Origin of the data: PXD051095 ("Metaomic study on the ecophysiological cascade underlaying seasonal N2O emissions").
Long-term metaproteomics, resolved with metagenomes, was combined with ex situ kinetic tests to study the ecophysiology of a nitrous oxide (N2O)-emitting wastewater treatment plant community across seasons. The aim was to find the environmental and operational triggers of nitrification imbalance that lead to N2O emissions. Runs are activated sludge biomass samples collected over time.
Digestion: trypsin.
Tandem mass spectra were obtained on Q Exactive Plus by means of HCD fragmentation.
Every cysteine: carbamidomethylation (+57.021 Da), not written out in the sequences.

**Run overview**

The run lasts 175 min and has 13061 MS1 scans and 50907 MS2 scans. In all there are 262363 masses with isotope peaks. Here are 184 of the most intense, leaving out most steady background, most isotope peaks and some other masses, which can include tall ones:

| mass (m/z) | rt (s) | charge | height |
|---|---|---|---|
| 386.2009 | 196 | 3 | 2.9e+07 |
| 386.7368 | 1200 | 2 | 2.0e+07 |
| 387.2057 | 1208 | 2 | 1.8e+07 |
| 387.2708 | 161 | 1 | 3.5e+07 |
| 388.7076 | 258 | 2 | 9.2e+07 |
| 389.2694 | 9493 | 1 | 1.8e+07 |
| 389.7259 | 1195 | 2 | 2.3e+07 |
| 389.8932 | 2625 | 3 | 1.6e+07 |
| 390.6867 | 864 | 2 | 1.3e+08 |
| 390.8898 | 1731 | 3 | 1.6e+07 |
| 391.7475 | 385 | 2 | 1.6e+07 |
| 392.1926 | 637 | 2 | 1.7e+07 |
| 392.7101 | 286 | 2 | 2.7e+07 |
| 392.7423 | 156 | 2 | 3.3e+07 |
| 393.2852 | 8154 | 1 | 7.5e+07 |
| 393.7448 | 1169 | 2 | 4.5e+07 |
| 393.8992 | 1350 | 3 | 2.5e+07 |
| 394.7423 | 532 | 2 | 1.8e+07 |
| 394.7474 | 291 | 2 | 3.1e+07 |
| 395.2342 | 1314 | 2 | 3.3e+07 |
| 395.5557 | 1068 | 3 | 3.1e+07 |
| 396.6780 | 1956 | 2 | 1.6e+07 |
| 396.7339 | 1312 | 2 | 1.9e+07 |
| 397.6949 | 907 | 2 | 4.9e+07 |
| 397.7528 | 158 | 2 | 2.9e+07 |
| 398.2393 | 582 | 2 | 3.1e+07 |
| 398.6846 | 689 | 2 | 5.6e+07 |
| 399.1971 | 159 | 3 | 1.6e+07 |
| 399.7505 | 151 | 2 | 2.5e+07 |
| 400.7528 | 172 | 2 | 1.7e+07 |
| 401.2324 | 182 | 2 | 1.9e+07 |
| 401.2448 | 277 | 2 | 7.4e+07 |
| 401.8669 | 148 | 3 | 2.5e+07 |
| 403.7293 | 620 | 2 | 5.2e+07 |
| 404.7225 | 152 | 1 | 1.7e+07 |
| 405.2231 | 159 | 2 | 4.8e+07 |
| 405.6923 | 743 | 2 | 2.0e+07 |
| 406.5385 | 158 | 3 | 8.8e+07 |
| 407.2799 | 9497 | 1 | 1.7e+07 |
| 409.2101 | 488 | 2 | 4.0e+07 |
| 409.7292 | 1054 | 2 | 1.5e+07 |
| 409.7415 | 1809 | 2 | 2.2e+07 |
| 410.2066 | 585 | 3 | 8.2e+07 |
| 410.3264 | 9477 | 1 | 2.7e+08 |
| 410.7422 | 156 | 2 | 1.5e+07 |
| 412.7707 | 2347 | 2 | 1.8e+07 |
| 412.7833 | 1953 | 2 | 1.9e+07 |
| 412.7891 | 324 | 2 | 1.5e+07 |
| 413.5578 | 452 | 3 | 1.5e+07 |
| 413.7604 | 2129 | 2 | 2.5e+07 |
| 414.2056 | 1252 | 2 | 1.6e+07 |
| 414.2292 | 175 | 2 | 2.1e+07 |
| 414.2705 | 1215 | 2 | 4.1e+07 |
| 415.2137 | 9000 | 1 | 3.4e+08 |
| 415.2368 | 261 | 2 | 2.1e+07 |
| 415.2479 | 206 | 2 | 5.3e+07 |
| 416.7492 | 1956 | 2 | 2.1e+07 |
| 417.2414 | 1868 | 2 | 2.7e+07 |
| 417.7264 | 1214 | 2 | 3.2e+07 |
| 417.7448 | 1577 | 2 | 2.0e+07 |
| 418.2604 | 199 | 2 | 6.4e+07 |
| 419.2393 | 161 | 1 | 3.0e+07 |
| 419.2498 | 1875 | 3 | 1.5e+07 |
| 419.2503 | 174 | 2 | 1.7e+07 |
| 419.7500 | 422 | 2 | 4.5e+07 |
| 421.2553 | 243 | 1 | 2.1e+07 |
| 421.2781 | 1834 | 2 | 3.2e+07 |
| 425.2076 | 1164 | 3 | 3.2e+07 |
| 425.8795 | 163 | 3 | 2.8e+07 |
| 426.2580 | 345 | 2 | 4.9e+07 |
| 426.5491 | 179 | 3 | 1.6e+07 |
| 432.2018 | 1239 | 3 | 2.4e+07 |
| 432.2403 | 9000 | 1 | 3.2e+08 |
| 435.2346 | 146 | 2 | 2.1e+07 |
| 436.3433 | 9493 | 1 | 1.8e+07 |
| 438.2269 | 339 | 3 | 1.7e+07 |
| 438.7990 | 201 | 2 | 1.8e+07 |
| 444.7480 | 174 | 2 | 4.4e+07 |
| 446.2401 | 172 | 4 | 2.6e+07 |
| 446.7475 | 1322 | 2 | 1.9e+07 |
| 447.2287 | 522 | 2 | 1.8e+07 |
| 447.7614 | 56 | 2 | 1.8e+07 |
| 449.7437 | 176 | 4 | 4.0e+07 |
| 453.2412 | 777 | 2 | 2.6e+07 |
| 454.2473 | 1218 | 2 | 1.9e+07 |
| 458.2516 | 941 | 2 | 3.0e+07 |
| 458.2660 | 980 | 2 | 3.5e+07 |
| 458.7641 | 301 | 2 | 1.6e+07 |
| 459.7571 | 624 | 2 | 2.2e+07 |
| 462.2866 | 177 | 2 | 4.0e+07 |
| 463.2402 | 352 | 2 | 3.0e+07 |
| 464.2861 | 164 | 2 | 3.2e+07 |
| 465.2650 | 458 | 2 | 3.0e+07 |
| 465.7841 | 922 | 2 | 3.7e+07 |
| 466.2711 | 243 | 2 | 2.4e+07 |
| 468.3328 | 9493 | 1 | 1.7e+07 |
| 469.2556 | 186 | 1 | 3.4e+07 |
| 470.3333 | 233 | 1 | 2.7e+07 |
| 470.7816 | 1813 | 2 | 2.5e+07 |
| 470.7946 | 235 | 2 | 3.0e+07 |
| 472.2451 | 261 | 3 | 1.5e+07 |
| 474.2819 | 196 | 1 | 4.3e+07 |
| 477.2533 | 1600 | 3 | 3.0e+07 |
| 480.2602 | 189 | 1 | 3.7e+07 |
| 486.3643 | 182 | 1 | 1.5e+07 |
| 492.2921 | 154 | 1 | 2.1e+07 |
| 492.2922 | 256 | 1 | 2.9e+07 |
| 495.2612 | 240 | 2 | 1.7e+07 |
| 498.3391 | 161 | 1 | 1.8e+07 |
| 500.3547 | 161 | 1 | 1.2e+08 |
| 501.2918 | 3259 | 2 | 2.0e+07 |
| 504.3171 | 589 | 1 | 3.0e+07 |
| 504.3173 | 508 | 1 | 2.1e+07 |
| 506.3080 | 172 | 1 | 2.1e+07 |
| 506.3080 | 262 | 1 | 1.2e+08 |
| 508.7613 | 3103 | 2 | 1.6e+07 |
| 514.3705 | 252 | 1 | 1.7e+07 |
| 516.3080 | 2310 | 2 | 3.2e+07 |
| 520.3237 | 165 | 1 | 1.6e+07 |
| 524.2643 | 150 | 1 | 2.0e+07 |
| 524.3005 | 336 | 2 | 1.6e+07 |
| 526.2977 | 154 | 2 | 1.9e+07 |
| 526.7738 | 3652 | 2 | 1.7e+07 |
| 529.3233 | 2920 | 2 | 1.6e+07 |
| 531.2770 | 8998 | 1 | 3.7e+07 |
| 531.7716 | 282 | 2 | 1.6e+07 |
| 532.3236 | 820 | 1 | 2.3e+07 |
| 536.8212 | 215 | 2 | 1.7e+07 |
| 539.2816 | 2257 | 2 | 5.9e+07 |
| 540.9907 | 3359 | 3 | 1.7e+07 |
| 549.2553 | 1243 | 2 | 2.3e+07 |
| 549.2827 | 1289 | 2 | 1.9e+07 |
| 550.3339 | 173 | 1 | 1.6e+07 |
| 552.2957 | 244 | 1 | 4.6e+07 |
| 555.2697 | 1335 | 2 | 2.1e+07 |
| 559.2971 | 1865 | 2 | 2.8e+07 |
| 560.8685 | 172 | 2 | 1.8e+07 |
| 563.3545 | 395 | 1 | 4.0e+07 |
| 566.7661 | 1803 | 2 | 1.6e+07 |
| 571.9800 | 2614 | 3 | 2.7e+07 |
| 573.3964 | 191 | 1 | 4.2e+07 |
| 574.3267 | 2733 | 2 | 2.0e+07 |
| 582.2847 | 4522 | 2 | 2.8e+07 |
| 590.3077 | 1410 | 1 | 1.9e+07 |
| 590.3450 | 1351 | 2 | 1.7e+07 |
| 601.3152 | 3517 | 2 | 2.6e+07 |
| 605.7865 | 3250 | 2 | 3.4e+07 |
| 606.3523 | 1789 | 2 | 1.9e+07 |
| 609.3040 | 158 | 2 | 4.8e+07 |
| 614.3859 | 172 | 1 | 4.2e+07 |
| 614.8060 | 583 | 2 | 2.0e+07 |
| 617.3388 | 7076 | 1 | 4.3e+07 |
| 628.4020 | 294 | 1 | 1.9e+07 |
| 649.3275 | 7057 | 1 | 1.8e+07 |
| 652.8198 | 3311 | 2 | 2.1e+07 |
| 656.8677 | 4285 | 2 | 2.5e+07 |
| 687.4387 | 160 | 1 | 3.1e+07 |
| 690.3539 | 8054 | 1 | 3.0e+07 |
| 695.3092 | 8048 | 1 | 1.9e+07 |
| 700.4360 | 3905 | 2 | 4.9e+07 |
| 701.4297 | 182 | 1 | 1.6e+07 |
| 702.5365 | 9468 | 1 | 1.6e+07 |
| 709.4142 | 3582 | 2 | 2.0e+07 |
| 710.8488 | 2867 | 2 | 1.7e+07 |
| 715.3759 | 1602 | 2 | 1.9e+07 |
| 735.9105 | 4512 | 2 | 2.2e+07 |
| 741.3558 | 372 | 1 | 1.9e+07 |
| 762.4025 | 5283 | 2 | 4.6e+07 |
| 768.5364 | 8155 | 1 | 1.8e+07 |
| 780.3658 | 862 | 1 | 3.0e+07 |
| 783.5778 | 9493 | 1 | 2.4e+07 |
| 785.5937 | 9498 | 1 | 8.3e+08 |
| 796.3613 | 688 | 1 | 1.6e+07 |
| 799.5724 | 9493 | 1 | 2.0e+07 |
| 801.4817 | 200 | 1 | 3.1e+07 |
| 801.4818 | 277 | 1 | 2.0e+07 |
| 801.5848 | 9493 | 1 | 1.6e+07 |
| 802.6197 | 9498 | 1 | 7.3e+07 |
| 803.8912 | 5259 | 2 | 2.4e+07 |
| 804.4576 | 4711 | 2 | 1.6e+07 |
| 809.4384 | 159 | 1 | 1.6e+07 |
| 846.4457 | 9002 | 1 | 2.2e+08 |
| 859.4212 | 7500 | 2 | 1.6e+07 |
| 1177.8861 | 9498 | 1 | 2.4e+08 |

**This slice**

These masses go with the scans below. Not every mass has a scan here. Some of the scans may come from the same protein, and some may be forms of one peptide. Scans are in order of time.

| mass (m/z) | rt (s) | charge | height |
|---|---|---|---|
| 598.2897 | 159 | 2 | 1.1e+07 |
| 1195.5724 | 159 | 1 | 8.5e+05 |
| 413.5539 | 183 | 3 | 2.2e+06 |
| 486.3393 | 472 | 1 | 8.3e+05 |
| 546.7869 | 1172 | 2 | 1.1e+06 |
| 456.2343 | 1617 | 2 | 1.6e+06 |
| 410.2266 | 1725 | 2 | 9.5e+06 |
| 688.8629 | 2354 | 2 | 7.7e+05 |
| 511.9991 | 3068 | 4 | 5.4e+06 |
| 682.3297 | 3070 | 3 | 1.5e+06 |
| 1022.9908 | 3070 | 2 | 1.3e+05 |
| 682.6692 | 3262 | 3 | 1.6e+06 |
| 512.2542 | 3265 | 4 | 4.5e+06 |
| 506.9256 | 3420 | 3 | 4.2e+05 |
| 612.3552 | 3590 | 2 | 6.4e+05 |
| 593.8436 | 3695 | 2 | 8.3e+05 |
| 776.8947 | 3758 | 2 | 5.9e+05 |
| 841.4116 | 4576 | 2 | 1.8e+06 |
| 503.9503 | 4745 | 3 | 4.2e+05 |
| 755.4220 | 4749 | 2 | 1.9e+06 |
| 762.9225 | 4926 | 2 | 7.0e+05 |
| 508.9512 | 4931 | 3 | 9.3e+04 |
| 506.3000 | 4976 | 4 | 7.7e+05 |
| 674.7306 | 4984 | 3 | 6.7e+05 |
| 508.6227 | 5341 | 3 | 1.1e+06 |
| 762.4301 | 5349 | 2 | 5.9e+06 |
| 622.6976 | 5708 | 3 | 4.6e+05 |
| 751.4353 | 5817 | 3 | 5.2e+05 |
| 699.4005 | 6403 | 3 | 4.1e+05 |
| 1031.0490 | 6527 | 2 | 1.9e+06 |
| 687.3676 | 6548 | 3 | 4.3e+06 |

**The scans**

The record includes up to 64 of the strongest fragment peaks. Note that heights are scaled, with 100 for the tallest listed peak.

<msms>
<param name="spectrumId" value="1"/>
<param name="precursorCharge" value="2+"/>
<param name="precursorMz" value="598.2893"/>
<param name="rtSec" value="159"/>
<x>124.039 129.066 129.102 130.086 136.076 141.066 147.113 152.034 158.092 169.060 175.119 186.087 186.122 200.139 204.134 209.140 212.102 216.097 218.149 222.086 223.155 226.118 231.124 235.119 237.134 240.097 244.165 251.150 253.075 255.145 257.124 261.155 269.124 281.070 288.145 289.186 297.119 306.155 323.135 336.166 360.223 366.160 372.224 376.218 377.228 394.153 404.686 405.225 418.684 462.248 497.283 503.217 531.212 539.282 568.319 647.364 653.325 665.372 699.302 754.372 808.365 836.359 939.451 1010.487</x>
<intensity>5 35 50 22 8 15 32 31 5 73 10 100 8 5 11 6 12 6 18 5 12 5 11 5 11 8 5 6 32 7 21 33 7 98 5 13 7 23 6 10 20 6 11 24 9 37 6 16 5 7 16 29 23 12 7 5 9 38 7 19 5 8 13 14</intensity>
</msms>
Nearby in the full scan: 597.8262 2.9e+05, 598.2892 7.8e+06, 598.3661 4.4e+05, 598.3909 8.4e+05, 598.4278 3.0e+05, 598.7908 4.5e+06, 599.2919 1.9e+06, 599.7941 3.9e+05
Peak assignments: y1 +K at 147.113 | y2 +A at 218.149 | y3 +A at 289.186 | y4 +S at 376.218 | y5 +Y at 539.282 | y6 +N at 653.325 | y7 +T at 754.372 | y9 +GQ at 939.451 | y10 +A at 1010.487 | b2 +GQ at 186.087 | b3 +A at 257.124 | y1-H2O at 129.102 | y1-NH3 at 130.086 | y2-H2O at 200.139 | b2-NH3 at 169.060 | b3-NH3 at 240.097 | b4-NH3 at 297.119 | a2 at 158.092 | imm(Y) at 136.076
Peptide matches: {"GQAGQTNYSAAK": "very strong"}

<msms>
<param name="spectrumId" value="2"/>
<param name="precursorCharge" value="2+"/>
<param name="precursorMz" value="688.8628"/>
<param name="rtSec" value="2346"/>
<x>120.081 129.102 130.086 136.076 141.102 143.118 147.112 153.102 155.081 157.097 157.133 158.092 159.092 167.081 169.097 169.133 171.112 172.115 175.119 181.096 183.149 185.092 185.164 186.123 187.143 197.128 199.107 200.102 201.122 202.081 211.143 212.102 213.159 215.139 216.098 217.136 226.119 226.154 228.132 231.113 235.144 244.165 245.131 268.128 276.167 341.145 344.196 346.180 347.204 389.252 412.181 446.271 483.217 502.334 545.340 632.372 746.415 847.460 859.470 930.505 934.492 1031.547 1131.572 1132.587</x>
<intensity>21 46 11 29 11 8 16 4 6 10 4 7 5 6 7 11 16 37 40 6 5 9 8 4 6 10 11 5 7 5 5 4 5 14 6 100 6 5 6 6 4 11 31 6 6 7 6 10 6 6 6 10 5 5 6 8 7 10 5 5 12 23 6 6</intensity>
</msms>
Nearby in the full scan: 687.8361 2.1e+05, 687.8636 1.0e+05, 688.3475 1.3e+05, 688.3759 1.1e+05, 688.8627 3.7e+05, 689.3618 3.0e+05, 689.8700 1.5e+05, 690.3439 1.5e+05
Peak assignments: y1 +R at 175.119 | y3 +TA at 347.204 | y4 +V at 446.271 | y5 +V at 545.340 | y6 +S at 632.372 | y7 +N at 746.415 | y8 +T at 847.460 | y9 +S at 934.492 | y10 +P at 1031.547 | y11 +T at 1132.587 | b2 +MI at 245.131 | b3 +T at 346.180 | b11 at 1131.572 | y1-NH3 at 158.092 | a2 at 217.136
Peptide matches: {"MITPSTNSVVTAR": "very strong"}

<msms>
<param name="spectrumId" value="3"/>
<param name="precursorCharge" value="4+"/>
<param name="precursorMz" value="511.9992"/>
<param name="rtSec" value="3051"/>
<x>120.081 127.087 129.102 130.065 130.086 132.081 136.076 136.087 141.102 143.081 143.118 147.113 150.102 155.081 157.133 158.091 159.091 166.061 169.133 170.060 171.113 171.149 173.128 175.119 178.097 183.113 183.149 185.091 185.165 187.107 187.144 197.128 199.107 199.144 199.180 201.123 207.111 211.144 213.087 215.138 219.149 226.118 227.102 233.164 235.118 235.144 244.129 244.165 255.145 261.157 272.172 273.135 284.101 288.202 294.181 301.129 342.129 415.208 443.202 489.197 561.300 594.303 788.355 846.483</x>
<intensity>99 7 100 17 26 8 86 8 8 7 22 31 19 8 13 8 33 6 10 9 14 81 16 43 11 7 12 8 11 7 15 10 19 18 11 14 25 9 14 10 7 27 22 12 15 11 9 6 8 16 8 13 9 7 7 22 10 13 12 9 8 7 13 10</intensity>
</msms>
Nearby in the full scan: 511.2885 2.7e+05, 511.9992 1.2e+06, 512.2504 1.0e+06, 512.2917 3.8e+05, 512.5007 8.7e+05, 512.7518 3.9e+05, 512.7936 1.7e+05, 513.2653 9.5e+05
Peak assignments: y1 +K at 147.113 | y2 +N at 261.157 | y6 at 788.355 | b2 +VV at 199.144 | y1-H2O at 129.102 | y1-NH3 at 130.086 | y2-NH3 at 244.129 | a2 at 171.149 | int(PDE) at 342.129 | int(AAYH) at 443.202 | int(PEFD) at 489.197 | imm(F) at 120.081 | imm(Y) at 136.076 | imm(W) at 159.091
Peptide matches: {"VVAAYHPEFDKPDEWNK": "strong"}

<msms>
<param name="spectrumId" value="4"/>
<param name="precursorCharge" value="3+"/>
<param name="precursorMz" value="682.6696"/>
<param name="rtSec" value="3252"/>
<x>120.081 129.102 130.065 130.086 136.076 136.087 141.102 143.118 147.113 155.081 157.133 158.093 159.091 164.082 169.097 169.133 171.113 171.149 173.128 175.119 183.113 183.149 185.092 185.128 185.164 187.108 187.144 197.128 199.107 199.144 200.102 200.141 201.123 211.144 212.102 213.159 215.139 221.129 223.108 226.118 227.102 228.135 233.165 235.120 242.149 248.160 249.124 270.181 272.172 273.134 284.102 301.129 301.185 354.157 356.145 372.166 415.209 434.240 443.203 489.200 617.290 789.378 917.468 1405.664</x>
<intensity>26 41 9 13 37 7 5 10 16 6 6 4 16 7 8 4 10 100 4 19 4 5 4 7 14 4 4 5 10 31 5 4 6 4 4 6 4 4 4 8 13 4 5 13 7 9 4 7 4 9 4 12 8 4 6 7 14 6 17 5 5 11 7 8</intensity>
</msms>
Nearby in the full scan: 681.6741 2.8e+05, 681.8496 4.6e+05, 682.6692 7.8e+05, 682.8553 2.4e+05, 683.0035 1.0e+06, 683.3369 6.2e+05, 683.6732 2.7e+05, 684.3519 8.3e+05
Peak assignments: y1 +K at 147.113 | y2 +T at 248.160 | y3 +W at 434.240 | y6 +PEE at 789.378 | y7 +K at 917.468 | y11 at 1405.664 | b2 +VV at 199.144 | b3 +A at 270.181 | y1-H2O at 129.102 | y1-NH3 at 130.086 | a2 at 171.149 | int(VA-CO) at 143.118 | int(VA) at 171.113 | int(PE-CO) at 199.107 | int(PE) at 227.102 | int(HP) at 235.120 | int(VAA) at 242.149 | int(YH-CO) at 273.134 | int(YH) at 301.129 | int(PEE) at 356.145 | int(AYH) at 372.166 | int(AAYH) at 443.203 | int(PEFD) at 489.200 | int(PEFDK) at 617.290 | imm(F) at 120.081 | imm(Y) at 136.076 | imm(W) at 159.091
Peptide matches: {"VVAAYHPEFDKPEEWTK": "very strong"}

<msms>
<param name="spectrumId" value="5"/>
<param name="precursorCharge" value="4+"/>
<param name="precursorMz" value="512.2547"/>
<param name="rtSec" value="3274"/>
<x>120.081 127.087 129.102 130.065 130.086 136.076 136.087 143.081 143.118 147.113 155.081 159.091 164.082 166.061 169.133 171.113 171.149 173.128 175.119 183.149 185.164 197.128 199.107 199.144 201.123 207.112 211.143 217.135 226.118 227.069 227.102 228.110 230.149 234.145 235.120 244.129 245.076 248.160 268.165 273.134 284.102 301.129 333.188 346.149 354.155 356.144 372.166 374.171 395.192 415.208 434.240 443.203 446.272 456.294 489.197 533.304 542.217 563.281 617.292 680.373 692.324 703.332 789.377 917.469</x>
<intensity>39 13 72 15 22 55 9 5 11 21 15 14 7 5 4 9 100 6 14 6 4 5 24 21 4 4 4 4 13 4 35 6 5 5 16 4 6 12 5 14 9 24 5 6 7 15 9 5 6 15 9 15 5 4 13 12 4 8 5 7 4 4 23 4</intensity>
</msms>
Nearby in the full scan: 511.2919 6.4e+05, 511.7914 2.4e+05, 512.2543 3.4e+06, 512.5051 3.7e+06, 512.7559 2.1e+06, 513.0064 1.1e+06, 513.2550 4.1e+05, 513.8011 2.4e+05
Same neutral mass as scan 4, at another charge and at about the same time. Recurring here: scan 4's b2, y1, y2, y3, y6 and y7.
Peak assignments: y1 +K at 147.113 | y2 +T at 248.160 | y3 +W at 434.240 | y4 +E at 563.281 | y5 +E at 692.324 | y6 +P at 789.377 | y6^2 at 395.192 | y7 +K at 917.469 | y11^2 at 703.332 | b2 +VV at 199.144 | y1-H2O at 129.102 | y1-NH3 at 130.086 | y2-H2O at 230.149 | a2 at 171.149 | int(AA) at 143.081 | int(VA-CO) at 143.118 | int(VA) at 171.113 | int(PE-CO) at 199.107 | int(PE) at 227.102 | int(HP) at 235.120 | int(DK) at 244.129 | int(YH-CO) at 273.134 | int(YH) at 301.129 | int(PEE) at 356.144 | int(AYH) at 372.166 | int(PEF) at 374.171 | int(AAYH) at 443.203 | int(PEFD) at 489.197 | int(PEFDK) at 617.292 | imm(F) at 120.081 | imm(Y) at 136.076 | imm(W) at 159.091
Peptide matches: {"VVAAYHPEFDKPEEWTK": "very strong"}

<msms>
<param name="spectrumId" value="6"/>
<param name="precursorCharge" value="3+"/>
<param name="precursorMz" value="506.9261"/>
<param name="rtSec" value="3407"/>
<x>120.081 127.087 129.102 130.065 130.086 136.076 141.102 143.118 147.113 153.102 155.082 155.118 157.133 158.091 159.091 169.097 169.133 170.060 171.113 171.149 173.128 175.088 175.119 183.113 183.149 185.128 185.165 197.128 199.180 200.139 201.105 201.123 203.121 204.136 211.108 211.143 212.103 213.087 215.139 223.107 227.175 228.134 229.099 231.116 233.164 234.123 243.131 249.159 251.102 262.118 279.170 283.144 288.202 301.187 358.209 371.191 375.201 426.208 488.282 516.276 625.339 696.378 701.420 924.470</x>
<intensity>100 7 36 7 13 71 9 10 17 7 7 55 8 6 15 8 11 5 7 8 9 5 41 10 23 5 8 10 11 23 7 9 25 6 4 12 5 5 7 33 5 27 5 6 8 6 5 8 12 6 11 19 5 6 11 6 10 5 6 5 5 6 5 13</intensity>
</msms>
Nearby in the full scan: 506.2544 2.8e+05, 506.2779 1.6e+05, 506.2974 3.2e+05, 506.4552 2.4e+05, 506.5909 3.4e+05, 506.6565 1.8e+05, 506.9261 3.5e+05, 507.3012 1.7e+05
Peak assignments: y1 +R at 175.119 | y3 +AE at 375.201 | y4 +I at 488.282 | y5 +H at 625.339 | y6 +A at 696.378 | y8 +PM at 924.470 | b2 +VM at 231.116 | y1-NH3 at 158.091 | a2 at 203.121 | imm(Y) at 136.076
Peptide matches: {"VMSYLPMAHIAER via the M+1 peak": "strong"}

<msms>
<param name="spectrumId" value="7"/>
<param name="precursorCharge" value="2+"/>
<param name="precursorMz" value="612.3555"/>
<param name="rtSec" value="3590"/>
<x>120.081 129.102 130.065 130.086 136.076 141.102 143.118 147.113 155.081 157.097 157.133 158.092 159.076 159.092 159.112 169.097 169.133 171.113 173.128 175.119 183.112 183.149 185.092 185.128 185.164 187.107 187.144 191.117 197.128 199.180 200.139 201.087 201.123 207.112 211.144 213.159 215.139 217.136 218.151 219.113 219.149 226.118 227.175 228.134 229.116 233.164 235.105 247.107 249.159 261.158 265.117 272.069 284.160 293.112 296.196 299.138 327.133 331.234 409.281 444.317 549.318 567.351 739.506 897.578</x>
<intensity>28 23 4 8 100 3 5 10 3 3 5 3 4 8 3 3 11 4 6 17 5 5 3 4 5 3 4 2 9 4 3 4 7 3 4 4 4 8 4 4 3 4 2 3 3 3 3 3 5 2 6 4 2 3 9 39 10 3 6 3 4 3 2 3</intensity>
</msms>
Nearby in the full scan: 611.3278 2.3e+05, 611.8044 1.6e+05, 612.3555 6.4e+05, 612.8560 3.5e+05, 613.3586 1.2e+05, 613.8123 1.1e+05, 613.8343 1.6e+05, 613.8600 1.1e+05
Peak assignments: y1 +K at 147.113 | y2 +A at 218.151 | y3 +I at 331.234 | y4 +L at 444.317 | y7 +PVV at 739.506 | y9 +AS at 897.578 | b2 +YY at 327.133 | y1-H2O at 129.102 | y1-NH3 at 130.086 | y2-H2O at 200.139 | y2-NH3 at 201.123 | a2 at 299.138 | int(SP-CO) at 157.097 | int(IA-CO) at 157.133 | int(AS) at 159.076 | int(PV-CO) at 169.133 | int(SP) at 185.092 | int(IA) at 185.128 | int(VL-CO) at 185.164 | int(PV) at 197.128 | int(LI-CO) at 199.180 | int(YA-CO) at 207.112 | int(VL) at 213.159 | int(LI) at 227.175 | int(YA) at 235.105 | int(SPV) at 284.160 | int(PVV) at 296.196 | int(PVVL) at 409.281 | imm(Y) at 136.076
Peptide matches: {"YYASPVVLIAK": "very strong"}

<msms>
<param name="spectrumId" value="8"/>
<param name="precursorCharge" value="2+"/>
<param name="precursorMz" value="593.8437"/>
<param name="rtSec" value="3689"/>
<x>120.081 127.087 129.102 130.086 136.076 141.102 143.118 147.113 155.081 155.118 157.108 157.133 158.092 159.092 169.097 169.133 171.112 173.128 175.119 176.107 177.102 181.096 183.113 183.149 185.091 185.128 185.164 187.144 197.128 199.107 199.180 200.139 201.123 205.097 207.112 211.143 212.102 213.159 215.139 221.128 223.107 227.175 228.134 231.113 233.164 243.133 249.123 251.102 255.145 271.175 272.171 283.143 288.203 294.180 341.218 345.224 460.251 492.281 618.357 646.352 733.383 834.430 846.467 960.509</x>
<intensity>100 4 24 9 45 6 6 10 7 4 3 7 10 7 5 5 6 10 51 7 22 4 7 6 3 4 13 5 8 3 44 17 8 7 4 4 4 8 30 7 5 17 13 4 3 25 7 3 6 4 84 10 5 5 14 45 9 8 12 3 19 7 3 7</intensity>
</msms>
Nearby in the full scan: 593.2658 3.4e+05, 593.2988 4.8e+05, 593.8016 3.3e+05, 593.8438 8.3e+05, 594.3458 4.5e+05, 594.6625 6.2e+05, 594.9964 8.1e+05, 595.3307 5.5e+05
Peak assignments: y1 +R at 175.119 | y2 +L at 288.203 | y3 +G at 345.224 | y4 +N(deam) at 460.251 | y6 +SV at 646.352 | y7 +S at 733.383 | y8 +I at 846.467 | y9 +N at 960.509 | b2 +II at 227.175 | b3 +N at 341.218 | y1-H2O at 157.108 | y1-NH3 at 158.092 | y2-NH3 at 271.175 | a2 at 199.180
Peptide matches: {"IINISSVN(deam)GLR": "very strong"}

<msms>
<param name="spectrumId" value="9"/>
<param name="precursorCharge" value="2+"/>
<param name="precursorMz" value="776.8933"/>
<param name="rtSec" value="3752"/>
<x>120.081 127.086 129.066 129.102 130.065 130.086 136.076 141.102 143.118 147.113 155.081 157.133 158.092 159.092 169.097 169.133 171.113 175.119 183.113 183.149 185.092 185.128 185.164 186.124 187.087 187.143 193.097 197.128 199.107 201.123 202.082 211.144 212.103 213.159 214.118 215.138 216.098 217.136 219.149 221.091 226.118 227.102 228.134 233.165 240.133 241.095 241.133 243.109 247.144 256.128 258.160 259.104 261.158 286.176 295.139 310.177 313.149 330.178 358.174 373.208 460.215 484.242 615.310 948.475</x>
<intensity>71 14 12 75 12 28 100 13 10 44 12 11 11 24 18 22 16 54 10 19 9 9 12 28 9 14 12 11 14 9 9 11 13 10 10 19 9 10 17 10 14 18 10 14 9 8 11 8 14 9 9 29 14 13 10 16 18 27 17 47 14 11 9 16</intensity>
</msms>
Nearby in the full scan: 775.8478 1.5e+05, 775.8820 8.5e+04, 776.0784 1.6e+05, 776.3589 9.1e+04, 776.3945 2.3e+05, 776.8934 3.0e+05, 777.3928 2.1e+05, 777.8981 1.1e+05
Peak assignments: y1 +K at 147.113 | y3 +PE at 373.208 | y5 +NQ at 615.310 | y8 +GYL at 948.475 | b3 +GSN at 259.104 | b4 +V at 358.174 | y1-H2O at 129.102 | y1-NH3 at 130.086 | y4-NH3 at 484.242 | b3-H2O at 241.095 | a4 at 330.178 | imm(F) at 120.081 | imm(Y) at 136.076
Peptide matches: {"GSNVFVGYLNQPEK via the M+1 peak": "moderate"}

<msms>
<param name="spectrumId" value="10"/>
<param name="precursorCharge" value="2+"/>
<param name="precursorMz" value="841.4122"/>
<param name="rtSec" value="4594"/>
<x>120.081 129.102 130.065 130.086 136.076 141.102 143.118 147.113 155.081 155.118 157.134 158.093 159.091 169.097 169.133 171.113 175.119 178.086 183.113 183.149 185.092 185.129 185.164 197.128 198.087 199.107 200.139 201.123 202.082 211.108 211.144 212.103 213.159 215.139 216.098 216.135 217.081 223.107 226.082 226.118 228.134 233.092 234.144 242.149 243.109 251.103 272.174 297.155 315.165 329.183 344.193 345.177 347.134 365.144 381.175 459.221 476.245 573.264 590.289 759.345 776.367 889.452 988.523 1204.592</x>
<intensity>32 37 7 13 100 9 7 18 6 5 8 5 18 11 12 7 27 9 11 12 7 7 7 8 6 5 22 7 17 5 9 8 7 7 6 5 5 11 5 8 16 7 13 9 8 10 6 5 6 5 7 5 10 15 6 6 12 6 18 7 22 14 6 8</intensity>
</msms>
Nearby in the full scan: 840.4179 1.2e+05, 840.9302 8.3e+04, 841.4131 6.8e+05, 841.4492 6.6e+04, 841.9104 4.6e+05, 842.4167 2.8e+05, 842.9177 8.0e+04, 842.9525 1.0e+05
Peak assignments: y1 +K at 147.113 | y2 +S at 234.144 | y4 +NQ at 476.245 | y5 +N at 590.289 | y6 +W at 776.367 | y7 +I at 889.452 | y8 +V at 988.523 | y10 +TD at 1204.592 | b2 +YS at 251.103 | b3 +N at 365.144 | y1-H2O at 129.102 | y1-NH3 at 130.086 | y2-H2O at 216.135 | y3-H2O at 344.193 | y3-NH3 at 345.177 | y4-NH3 at 459.221 | y5-NH3 at 573.264 | y6-NH3 at 759.345 | b2-H2O at 233.092 | b3-H2O at 347.134 | a2 at 223.107 | int(VI-CO) at 185.164 | int(LT-H2O) at 197.128 | int(QS-H2O) at 198.087 | int(NL-CO) at 200.139 | int(SN) at 202.082 | int(VI) at 213.159 | int(LT) at 215.139 | int(QS) at 216.098 | int(TD) at 217.081 | int(NL) at 228.134 | int(NQ) at 243.109 | int(SNL-H2O) at 297.155 | int(SNL) at 315.165 | int(NLT) at 329.183 | imm(Y) at 136.076 | imm(W) at 159.091
Peptide matches: {"YSNLTDVIWNNQSK": "very strong"}

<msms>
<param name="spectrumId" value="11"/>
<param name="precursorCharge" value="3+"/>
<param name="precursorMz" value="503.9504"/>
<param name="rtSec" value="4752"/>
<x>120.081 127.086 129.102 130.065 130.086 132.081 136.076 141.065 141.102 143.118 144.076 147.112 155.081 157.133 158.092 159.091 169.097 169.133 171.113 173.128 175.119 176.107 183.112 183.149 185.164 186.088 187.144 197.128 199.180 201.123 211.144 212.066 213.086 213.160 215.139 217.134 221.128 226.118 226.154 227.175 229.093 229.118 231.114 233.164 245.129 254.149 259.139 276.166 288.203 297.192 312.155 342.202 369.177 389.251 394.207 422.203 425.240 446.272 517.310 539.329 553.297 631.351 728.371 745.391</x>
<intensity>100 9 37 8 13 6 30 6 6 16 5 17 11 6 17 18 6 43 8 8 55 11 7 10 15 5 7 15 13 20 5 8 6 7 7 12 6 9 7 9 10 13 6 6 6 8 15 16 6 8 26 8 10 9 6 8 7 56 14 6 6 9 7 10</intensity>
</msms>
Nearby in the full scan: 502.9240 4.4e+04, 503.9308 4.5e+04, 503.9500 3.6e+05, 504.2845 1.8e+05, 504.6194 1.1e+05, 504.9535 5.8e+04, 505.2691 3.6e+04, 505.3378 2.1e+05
Peak assignments: y1 +R at 175.119 | y2 +T at 276.166 | y3 +I at 389.251 | y4 +G at 446.272 | y5 +A at 517.310 | y6 +N at 631.351 | y7 +N at 745.391 | b3 +AGP at 226.118 | b6 +VDI at 553.297 | y1-NH3 at 158.092 | y2-NH3 at 259.139 | y7-NH3 at 728.371 | b5-H2O at 422.203 | int(GPV) at 254.149 | int(PVD) at 312.155 | int(DIL) at 342.202 | int(GPVD) at 369.177 | int(PVDI) at 425.240
Peptide matches: {"AGPVDILVNNAGITR": "very strong"}

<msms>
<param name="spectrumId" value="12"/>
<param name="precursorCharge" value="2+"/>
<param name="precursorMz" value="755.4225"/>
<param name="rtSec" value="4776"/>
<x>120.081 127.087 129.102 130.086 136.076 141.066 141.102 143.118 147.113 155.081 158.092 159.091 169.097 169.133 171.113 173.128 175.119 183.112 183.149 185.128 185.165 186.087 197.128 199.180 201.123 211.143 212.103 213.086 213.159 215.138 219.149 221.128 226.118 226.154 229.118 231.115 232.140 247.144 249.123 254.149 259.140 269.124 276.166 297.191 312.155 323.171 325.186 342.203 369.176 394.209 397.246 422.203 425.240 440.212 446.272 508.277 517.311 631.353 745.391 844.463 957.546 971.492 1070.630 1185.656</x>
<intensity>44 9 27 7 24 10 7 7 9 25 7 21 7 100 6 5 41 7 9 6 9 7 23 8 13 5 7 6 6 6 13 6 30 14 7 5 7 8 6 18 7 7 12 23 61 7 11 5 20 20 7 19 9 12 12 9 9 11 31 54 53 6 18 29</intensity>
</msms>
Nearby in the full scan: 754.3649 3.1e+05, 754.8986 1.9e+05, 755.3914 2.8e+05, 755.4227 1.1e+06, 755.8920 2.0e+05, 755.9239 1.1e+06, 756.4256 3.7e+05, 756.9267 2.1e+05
Same neutral mass as scan 11, in a different charge state and at about the same time. The peaks in common include that scan's b3, y1, y2, y4, y5, y6 and y7.
Peak assignments: y1 +R at 175.119 | y2 +T at 276.166 | y4 +GI at 446.272 | y5 +A at 517.311 | y6 +N at 631.353 | y7 +N at 745.391 | y8 +V at 844.463 | y9 +L at 957.546 | y10 +I at 1070.630 | y11 +D at 1185.656 | b3 +AGP at 226.118 | b4 +V at 325.186 | b5 +D at 440.212 | y1-NH3 at 158.092 | y2-NH3 at 259.140 | b5-H2O at 422.203 | a4 at 297.191 | int(GPV) at 254.149 | int(PVD) at 312.155 | int(DIL) at 342.203 | int(GPVD) at 369.176 | int(PVDI) at 425.240
Peptide matches: {"AGPVDILVNNAGITR": "very strong"}

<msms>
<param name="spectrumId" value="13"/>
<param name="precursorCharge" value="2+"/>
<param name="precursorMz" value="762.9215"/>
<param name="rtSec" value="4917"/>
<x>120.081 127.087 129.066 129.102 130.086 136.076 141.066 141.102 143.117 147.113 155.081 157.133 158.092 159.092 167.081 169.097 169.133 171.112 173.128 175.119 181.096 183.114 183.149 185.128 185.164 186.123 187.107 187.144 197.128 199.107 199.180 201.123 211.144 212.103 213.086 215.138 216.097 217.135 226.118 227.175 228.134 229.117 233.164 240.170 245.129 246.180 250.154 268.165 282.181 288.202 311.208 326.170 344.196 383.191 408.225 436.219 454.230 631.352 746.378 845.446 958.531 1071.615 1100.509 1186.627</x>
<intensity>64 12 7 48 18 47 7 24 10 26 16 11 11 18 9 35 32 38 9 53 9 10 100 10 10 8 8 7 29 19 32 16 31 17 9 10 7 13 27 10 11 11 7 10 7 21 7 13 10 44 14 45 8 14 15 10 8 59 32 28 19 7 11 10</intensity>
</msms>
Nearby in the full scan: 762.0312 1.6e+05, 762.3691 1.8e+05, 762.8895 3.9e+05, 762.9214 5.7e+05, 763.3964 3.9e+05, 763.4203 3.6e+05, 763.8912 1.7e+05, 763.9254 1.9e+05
Peak assignments: y1 +R at 175.119 | y6 at 631.352 | y7 +N(deam) at 746.378 | y8 +V at 845.446 | y9 +L at 958.531 | y10 +I at 1071.615 | b2 +AG at 129.066 | b3 +P at 226.118 | b5 +ID at 454.230 | y1-NH3 at 158.092 | b5-H2O at 436.219 | int(GPI) at 268.165 | int(PID) at 326.170 | int(GPID) at 383.191
Peptide matches: {"AGPIDILVN(deam)NAGITR": "very strong"}

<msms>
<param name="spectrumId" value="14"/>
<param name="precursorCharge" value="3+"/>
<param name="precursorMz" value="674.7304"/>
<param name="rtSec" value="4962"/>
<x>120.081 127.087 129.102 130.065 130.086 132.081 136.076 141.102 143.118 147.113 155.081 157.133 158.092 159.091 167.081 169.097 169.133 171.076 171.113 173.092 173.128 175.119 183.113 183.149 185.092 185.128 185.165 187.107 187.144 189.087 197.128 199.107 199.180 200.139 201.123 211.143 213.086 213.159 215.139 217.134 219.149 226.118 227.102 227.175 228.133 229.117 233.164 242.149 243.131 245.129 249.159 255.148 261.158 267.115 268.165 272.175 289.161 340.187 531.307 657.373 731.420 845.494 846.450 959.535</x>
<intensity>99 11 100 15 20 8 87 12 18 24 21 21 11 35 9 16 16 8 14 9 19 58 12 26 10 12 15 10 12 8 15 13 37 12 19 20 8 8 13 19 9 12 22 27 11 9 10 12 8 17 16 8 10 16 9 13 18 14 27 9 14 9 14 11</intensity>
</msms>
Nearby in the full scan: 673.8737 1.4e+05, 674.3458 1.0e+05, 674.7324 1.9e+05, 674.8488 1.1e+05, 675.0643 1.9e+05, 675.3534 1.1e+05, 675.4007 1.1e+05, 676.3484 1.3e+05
Peak assignments: y1 +R at 175.119 | y4 +PMK at 531.307 | y6 +TV at 731.420 | y7 +D at 846.450 | y8 +I at 959.535 | b2 +AI at 185.128 | y1-NH3 at 158.092 | b4-NH3^2 at 197.128 | b5-H2O^2 at 261.158 | a2 at 157.133
Peptide matches: {"AIKPEILQGIIDTVPMKR": "strong"}

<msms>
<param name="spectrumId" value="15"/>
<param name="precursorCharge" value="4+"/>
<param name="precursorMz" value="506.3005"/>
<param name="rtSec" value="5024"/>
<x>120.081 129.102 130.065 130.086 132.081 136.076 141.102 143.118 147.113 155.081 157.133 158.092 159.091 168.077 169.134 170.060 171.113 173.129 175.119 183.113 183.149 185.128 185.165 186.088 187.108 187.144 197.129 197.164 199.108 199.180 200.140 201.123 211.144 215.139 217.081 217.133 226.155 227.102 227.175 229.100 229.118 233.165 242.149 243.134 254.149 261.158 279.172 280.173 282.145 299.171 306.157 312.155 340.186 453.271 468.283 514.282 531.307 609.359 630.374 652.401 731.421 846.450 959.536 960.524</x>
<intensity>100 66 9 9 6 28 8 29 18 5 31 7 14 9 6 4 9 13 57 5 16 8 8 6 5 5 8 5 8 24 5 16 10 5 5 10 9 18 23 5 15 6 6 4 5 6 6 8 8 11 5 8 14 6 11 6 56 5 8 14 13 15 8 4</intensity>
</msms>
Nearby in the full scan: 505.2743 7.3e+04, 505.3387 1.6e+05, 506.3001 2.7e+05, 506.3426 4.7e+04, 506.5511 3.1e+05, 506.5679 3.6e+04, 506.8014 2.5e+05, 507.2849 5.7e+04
Same neutral mass as scan 14, at another charge. The peaks in common include scan 14's b2, y1, y4, y6, y7 and y8.
Peak assignments: y1 +R at 175.119 | y4 +PMK at 531.307 | y5 +V at 630.374 | y6 +T at 731.421 | y7 +D at 846.450 | y8 +I at 959.536 | b2 +AI at 185.128 | b6 at 652.401 | y1-NH3 at 158.092 | y4-NH3 at 514.282 | b4-NH3^2 at 197.129 | b5-H2O^2 at 261.158 | a2 at 157.133 | int(LQG) at 299.171 | int(PEI) at 340.186 | int(PEIL) at 453.271 | int(IKPE) at 468.283
Peptide matches: {"AIKPEILQGIIDTVPMKR": "strong"}

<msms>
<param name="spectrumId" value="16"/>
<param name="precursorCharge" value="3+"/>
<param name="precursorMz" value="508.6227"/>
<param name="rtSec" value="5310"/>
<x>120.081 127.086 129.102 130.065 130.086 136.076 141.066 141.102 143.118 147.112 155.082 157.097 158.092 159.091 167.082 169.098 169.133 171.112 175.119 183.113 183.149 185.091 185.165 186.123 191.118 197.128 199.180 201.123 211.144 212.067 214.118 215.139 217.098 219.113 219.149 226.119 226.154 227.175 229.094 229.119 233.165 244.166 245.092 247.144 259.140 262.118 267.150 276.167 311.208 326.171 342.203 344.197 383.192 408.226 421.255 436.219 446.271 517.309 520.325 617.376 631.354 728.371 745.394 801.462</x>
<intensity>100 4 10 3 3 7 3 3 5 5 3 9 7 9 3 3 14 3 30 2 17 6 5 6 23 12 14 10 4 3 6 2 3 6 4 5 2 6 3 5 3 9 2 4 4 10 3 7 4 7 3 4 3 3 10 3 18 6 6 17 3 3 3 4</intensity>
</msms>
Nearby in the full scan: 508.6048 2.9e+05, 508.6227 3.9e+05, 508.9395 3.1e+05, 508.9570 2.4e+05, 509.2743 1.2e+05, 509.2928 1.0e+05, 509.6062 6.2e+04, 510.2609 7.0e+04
Against scan 13, the neutral mass is about 0.98 Da lighter. Recurring here: that scan's b3, y1 and y6. Moved by the same mass: that scan's y7 to 745.394.
Peak assignments: y1 +R at 175.119 | y2 +T at 276.167 | y4 +GI at 446.271 | y5 +A at 517.309 | y6 +N at 631.354 | y7 +N at 745.394 | b3 +AGP at 226.119 | y1-NH3 at 158.092 | y2-NH3 at 259.140 | y3-H2O^2 at 186.123 | y7-NH3 at 728.371 | b5-H2O at 436.219
Peptide matches: {"AGPIDILVNNAGITR": "very strong"}

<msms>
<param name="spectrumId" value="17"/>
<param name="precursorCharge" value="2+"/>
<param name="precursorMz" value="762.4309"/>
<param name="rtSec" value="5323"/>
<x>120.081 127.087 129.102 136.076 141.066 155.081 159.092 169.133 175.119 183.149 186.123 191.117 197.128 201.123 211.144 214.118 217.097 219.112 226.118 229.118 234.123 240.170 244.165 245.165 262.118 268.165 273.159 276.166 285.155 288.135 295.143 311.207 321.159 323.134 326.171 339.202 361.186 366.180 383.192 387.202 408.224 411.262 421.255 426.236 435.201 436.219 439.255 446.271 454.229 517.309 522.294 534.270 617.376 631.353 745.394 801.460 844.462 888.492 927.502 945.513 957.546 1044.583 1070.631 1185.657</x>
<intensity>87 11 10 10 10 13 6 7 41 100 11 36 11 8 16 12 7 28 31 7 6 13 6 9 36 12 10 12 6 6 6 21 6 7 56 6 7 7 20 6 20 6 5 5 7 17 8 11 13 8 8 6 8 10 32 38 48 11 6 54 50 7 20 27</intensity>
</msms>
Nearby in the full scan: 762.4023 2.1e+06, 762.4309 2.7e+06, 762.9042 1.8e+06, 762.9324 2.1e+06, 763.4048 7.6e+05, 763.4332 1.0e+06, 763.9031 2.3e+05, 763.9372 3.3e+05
Same neutral mass as scan 16, in a different charge state and at about the same time. The peaks in common include that scan's b3, y1, y2, y4, y5, y6 and y7.
Peak assignments: y1 +R at 175.119 | y2 +T at 276.166 | y4 +GI at 446.271 | y5 +A at 517.309 | y6 +N at 631.353 | y7 +N at 745.394 | y8 +V at 844.462 | y9 +L at 957.546 | y10 +I at 1070.631 | y11 +D at 1185.657 | b3 +AGP at 226.118 | b4 +I at 339.202 | b5 +D at 454.229 | b5-H2O at 436.219 | a4 at 311.207 | a5 at 426.236 | int(GPI) at 268.165 | int(PID) at 326.171 | int(GPID) at 383.192 | int(PIDI) at 439.255
Peptide matches: {"AGPIDILVNNAGITR": "very strong"}

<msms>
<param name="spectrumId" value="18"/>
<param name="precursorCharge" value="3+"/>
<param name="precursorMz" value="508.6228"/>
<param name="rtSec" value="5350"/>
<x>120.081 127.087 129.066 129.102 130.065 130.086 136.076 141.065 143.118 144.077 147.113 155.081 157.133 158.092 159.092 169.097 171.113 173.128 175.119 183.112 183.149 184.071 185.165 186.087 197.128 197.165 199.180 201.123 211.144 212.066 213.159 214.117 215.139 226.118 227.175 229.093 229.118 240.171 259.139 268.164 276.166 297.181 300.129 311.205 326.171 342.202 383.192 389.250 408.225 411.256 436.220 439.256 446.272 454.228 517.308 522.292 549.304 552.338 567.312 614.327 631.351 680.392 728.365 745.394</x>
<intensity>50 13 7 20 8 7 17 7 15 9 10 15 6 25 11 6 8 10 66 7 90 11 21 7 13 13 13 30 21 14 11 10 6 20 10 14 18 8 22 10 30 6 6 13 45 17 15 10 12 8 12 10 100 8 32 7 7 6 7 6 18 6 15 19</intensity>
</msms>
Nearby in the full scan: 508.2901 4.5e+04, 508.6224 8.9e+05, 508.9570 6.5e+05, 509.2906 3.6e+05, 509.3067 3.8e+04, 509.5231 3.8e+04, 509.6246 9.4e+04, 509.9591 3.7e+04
The same precursor as scan 16. Shared peaks include scan 16's b3, y1, y2, y4, y5, y6 and y7.
Peak assignments: y1 +R at 175.119 | y2 +T at 276.166 | y3 +I at 389.250 | y4 +G at 446.272 | y5 +A at 517.308 | y6 +N at 631.351 | y7 +N at 745.394 | b2 +AG at 129.066 | b3 +P at 226.118 | b5 +ID at 454.228 | b6 +I at 567.312 | b7 +L at 680.392 | y1-NH3 at 158.092 | y2-NH3 at 259.139 | y6-NH3 at 614.327 | y7-NH3 at 728.365 | b5-H2O at 436.220 | b6-H2O at 549.304 | int(GPI) at 268.164 | int(NNA) at 300.129 | int(PID) at 326.171 | int(IDI) at 342.202 | int(GPID) at 383.192 | int(PIDI) at 439.256 | int(PIDIL) at 552.338
Peptide matches: {"AGPIDILVNNAGITR": "very strong"}

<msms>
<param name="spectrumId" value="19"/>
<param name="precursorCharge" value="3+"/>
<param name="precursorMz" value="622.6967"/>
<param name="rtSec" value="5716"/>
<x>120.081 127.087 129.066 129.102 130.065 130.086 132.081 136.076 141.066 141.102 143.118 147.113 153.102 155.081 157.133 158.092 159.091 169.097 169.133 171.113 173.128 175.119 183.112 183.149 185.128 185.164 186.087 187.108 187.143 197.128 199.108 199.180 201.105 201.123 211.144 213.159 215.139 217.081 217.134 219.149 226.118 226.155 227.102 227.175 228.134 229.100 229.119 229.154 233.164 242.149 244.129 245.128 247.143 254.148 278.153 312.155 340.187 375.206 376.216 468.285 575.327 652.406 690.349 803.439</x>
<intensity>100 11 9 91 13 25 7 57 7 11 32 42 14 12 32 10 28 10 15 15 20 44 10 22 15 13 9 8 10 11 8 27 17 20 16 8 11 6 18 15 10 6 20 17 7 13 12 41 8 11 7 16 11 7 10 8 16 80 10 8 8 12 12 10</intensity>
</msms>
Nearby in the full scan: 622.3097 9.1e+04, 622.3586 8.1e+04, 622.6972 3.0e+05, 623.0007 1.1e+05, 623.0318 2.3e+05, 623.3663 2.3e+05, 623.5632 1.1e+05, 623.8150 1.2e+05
Compared with scan 14, the neutral mass is about 156.10 Da lighter. The peaks in common include scan 14's b2. Moved by the same mass: that scan's y4 to 375.206 (y3 here), y6 to 575.327 (y5 here), y7 to 690.349 (y6 here), y8 to 803.439 (y7 here).
Peak assignments: y1 +K at 147.113 | y2 +M at 278.153 | y3 +P at 375.206 | y5 +TV at 575.327 | y6 +D at 690.349 | y7 +I at 803.439 | b2 +AI at 185.128 | b6 at 652.406 | y1-H2O at 129.102 | y1-NH3 at 130.086 | b4-NH3^2 at 197.128 | a2 at 157.133 | int(PEI) at 340.187
Peptide matches: {"AIKPEILQGIIDTVPMK": "very strong"}

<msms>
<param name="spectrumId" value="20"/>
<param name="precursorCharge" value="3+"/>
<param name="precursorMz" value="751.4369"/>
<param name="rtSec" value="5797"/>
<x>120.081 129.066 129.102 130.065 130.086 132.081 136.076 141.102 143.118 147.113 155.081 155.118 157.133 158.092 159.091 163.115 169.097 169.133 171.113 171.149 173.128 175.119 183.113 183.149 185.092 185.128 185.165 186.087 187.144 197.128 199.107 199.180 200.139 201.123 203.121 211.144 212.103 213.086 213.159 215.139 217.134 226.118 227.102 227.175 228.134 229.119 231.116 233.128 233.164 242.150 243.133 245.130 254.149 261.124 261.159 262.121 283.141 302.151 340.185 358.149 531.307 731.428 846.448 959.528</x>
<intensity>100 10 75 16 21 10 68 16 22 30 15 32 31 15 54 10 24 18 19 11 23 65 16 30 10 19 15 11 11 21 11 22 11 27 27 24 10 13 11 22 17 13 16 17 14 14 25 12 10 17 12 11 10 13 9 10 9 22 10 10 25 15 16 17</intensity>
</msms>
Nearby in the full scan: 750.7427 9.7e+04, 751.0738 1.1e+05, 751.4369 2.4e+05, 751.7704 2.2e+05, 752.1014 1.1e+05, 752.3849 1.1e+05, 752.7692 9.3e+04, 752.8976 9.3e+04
Compared with scan 15, the neutral mass is about 230.12 Da heavier. Recurring here: that scan's y1, y4, y6, y7 and y8.
Peak assignments: y1 +R at 175.119 | y4 +PMK at 531.307 | y6 +TV at 731.428 | y7 +D at 846.448 | y8 +I at 959.528 | b2 +VM at 231.116 | b3 +A at 302.151 | y1-NH3 at 158.092 | a2 at 203.121
Peptide matches: {"VMAIKPEILQGIIDTVPMKR": "strong"}

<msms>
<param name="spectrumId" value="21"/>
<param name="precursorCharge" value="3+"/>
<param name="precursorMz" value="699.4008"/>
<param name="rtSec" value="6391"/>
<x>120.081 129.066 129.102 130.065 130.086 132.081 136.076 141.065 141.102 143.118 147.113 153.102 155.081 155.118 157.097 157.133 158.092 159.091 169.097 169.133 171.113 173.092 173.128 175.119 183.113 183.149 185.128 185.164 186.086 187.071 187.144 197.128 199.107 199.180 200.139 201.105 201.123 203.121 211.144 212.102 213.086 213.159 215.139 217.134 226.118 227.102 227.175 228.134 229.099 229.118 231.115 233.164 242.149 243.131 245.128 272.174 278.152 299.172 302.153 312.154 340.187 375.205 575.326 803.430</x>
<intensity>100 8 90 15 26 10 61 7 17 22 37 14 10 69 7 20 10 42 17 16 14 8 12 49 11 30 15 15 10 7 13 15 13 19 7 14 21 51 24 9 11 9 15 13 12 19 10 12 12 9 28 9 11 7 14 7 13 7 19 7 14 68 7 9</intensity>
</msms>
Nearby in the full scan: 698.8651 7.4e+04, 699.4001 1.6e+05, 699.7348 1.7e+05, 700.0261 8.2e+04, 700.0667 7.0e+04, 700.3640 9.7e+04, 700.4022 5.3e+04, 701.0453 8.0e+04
Against scan 20, the neutral mass is about 156.11 Da lighter. The peaks in common include that scan's b2 and b3. Moved by the same mass: scan 20's y4 to 375.205 (y3 here), y6 to 575.326 (y5 here), y8 to 803.430 (y7 here).
Peak assignments: y1 +K at 147.113 | y2 +M at 278.152 | y3 +P at 375.205 | y5 +TV at 575.326 | y7 +ID at 803.430 | b2 +VM at 231.115 | b3 +A at 302.153 | y1-H2O at 129.102 | y1-NH3 at 130.086 | a2 at 203.121 | int(LQG) at 299.172 | int(PEI) at 340.187
Peptide matches: {"VMAIKPEILQGIIDTVPMK": "moderate"}

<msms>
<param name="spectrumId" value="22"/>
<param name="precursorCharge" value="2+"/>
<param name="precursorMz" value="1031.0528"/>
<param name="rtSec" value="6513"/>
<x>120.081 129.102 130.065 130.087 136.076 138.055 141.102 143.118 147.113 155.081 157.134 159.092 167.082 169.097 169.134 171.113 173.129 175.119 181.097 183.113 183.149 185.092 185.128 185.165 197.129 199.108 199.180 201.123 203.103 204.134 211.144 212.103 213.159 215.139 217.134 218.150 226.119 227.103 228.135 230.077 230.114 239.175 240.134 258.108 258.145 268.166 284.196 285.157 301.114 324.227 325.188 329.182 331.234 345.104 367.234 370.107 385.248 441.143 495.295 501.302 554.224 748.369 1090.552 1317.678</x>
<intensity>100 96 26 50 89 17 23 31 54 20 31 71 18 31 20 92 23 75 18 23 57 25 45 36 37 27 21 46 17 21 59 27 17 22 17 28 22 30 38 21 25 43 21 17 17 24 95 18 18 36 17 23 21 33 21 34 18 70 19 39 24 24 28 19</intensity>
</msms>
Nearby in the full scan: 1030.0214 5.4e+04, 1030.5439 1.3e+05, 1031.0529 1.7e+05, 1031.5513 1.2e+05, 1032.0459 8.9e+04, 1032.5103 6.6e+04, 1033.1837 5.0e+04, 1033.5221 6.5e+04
Peak assignments: y1 +K at 147.113 | y2 +A at 218.150 | y3 +L at 331.234 | y6 +CQE at 748.369 | y10 at 1090.552 | y13 +GGI at 1317.678 | b2 +VA at 171.113 | b3 +L at 284.196 | y1-H2O at 129.102 | y1-NH3 at 130.087 | y2-NH3 at 201.123 | a2 at 143.118 | int(TGA-H2O) at 212.103 | int(GGI) at 228.135 | int(TGA) at 230.114 | int(VTG-H2O) at 240.134 | int(VTG) at 258.145 | int(GGIG) at 285.157 | int(VTGA) at 329.182
Peptide matches: {"VALVTGAMGGIGTAICQELAK via the M+1 peak": "weak", "VALVTGAMGGLGTAICQELAK via the M+1 peak": "very weak"}
Leucine and isoleucine cannot be told apart here.

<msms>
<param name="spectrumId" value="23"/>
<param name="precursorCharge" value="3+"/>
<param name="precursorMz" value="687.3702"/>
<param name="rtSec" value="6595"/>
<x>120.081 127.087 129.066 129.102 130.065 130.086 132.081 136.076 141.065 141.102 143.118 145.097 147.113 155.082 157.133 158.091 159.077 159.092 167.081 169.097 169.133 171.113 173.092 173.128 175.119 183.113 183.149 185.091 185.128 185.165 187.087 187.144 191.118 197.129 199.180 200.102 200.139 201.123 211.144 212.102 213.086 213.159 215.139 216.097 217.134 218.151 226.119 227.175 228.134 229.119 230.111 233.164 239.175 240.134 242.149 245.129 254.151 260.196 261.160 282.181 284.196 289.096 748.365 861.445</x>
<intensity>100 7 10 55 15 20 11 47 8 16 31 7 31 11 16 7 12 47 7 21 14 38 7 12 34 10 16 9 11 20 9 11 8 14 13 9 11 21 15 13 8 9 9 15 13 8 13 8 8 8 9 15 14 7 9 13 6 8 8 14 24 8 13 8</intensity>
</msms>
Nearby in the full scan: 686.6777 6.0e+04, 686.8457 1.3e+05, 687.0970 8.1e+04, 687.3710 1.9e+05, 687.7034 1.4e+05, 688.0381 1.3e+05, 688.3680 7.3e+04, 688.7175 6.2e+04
Peak assignments: y1 +K at 147.113 | y2 +A at 218.151 | y6 at 748.365 | y7 +I at 861.445 | b2 +VA at 171.113 | b3 +L at 284.196 | y1-H2O at 129.102 | y1-NH3 at 130.086 | y2-H2O at 200.139 | y2-NH3 at 201.123 | a2 at 143.118
Peptide matches: {"VALVTGAMGGIGTAICQELAK": "weak", "VALVTGAMGGLGTAICQELAK": "very weak"}
Leucine and isoleucine cannot be told apart here.

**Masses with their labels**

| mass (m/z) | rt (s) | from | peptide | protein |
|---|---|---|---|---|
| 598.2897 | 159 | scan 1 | GQAGQTNYSAAK | 3-oxoacyl-[acyl-carrier-protein] reductase FabG (A0A080LSW6) |
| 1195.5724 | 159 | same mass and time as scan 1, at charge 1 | GQAGQTNYSAAK | 3-oxoacyl-[acyl-carrier-protein] reductase FabG (A0A080LSW6) |
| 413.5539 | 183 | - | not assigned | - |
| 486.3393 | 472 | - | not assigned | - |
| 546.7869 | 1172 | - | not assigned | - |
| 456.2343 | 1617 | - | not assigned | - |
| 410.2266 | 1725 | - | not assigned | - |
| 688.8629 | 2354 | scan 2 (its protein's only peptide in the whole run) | MITPSTNSVVTAR | Putative autotransporter protein (A0A5S4F5J8) (rests on one peptide) |
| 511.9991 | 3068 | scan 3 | VVAAYHPEFDKPDEWNK | a variant or close relative of 3-oxoacyl-[acyl-carrier-protein] reductase FabG (A0A080LSW6) |
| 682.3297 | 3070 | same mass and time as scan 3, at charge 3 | VVAAYHPEFDKPDEWNK | a variant or close relative of 3-oxoacyl-[acyl-carrier-protein] reductase FabG (A0A080LSW6) |
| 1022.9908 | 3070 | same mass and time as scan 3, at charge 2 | VVAAYHPEFDKPDEWNK | a variant or close relative of 3-oxoacyl-[acyl-carrier-protein] reductase FabG (A0A080LSW6) |
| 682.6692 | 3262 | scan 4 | VVAAYHPEFDKPEEWTK | 3-oxoacyl-[acyl-carrier-protein] reductase FabG (A0A080LSW6) |
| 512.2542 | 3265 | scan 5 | VVAAYHPEFDKPEEWTK | 3-oxoacyl-[acyl-carrier-protein] reductase FabG (A0A080LSW6) |
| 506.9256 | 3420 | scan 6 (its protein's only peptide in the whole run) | VMSYLPMAHIAER via the M+1 peak | Acyl-CoA synthetase (A0A936ND61) (rests on one peptide) |
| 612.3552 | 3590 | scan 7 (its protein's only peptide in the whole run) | YYASPVVLIAK | Lysine-arginine-ornithine-binding periplasmic protein (A0A5S4EPJ8) (rests on one peptide) |
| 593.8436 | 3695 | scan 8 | IINISSVN(deam)GLR | a variant or close relative of 3-oxoacyl-[acyl-carrier-protein] reductase FabG (A0A080LSW6) |
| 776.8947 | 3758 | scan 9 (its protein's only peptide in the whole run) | GSNVFVGYLNQPEK via the M+1 peak (uncertain) | Acyl-CoA synthetase (A0A936ND61), if the peptide is right (rests on one peptide) |
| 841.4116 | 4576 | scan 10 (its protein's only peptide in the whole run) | YSNLTDVIWNNQSK | Ammonia monooxygenase subunit C (A0A2T5I9X1) (rests on one peptide) |
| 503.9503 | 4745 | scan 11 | AGPVDILVNNAGITR | a variant or close relative of 3-oxoacyl-[acyl-carrier-protein] reductase FabG (A0A080LSW6) |
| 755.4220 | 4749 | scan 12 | AGPVDILVNNAGITR | a variant or close relative of 3-oxoacyl-[acyl-carrier-protein] reductase FabG (A0A080LSW6) |
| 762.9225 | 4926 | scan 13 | AGPIDILVN(deam)NAGITR | 3-oxoacyl-[acyl-carrier-protein] reductase FabG (A0A080LSW6) |
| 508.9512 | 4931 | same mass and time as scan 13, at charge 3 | AGPIDILVN(deam)NAGITR | 3-oxoacyl-[acyl-carrier-protein] reductase FabG (A0A080LSW6) |
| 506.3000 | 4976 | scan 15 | AIKPEILQGIIDTVPMKR | 3-oxoacyl-[acyl-carrier-protein] reductase FabG (A0A080LSW6) |
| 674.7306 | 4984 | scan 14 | AIKPEILQGIIDTVPMKR | 3-oxoacyl-[acyl-carrier-protein] reductase FabG (A0A080LSW6) |
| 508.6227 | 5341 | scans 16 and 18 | AGPIDILVNNAGITR | 3-oxoacyl-[acyl-carrier-protein] reductase FabG (A0A080LSW6) |
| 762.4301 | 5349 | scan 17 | AGPIDILVNNAGITR | 3-oxoacyl-[acyl-carrier-protein] reductase FabG (A0A080LSW6) |
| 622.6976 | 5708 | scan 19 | AIKPEILQGIIDTVPMK | 3-oxoacyl-[acyl-carrier-protein] reductase FabG (A0A080LSW6) |
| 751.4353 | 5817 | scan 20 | VMAIKPEILQGIIDTVPMKR | 3-oxoacyl-[acyl-carrier-protein] reductase FabG (A0A080LSW6) |
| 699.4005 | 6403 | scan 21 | VMAIKPEILQGIIDTVPMK (uncertain) | 3-oxoacyl-[acyl-carrier-protein] reductase FabG (A0A080LSW6), if the peptide is right |
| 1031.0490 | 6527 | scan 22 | VALVTGAMGGIGTAICQELAK via the M+1 peak (I or L uncertain) | 3-oxoacyl-[acyl-carrier-protein] reductase FabG (A0A080LSW6) |
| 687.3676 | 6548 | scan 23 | VALVTGAMGGIGTAICQELAK (I or L uncertain) | 3-oxoacyl-[acyl-carrier-protein] reductase FabG (A0A080LSW6) |

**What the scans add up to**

- Scans 1, 3, 4, 5, 8, 11, 12, 13, 14, 15, 16, 17, 18, 19, 20, 22 and 23: 10 peptides of 3-oxoacyl-[acyl-carrier-protein] reductase FabG (fabG_5, A0A080LSW6, Candidatus Accumulibacter) or of its close relatives. Scan 21 may belong here too.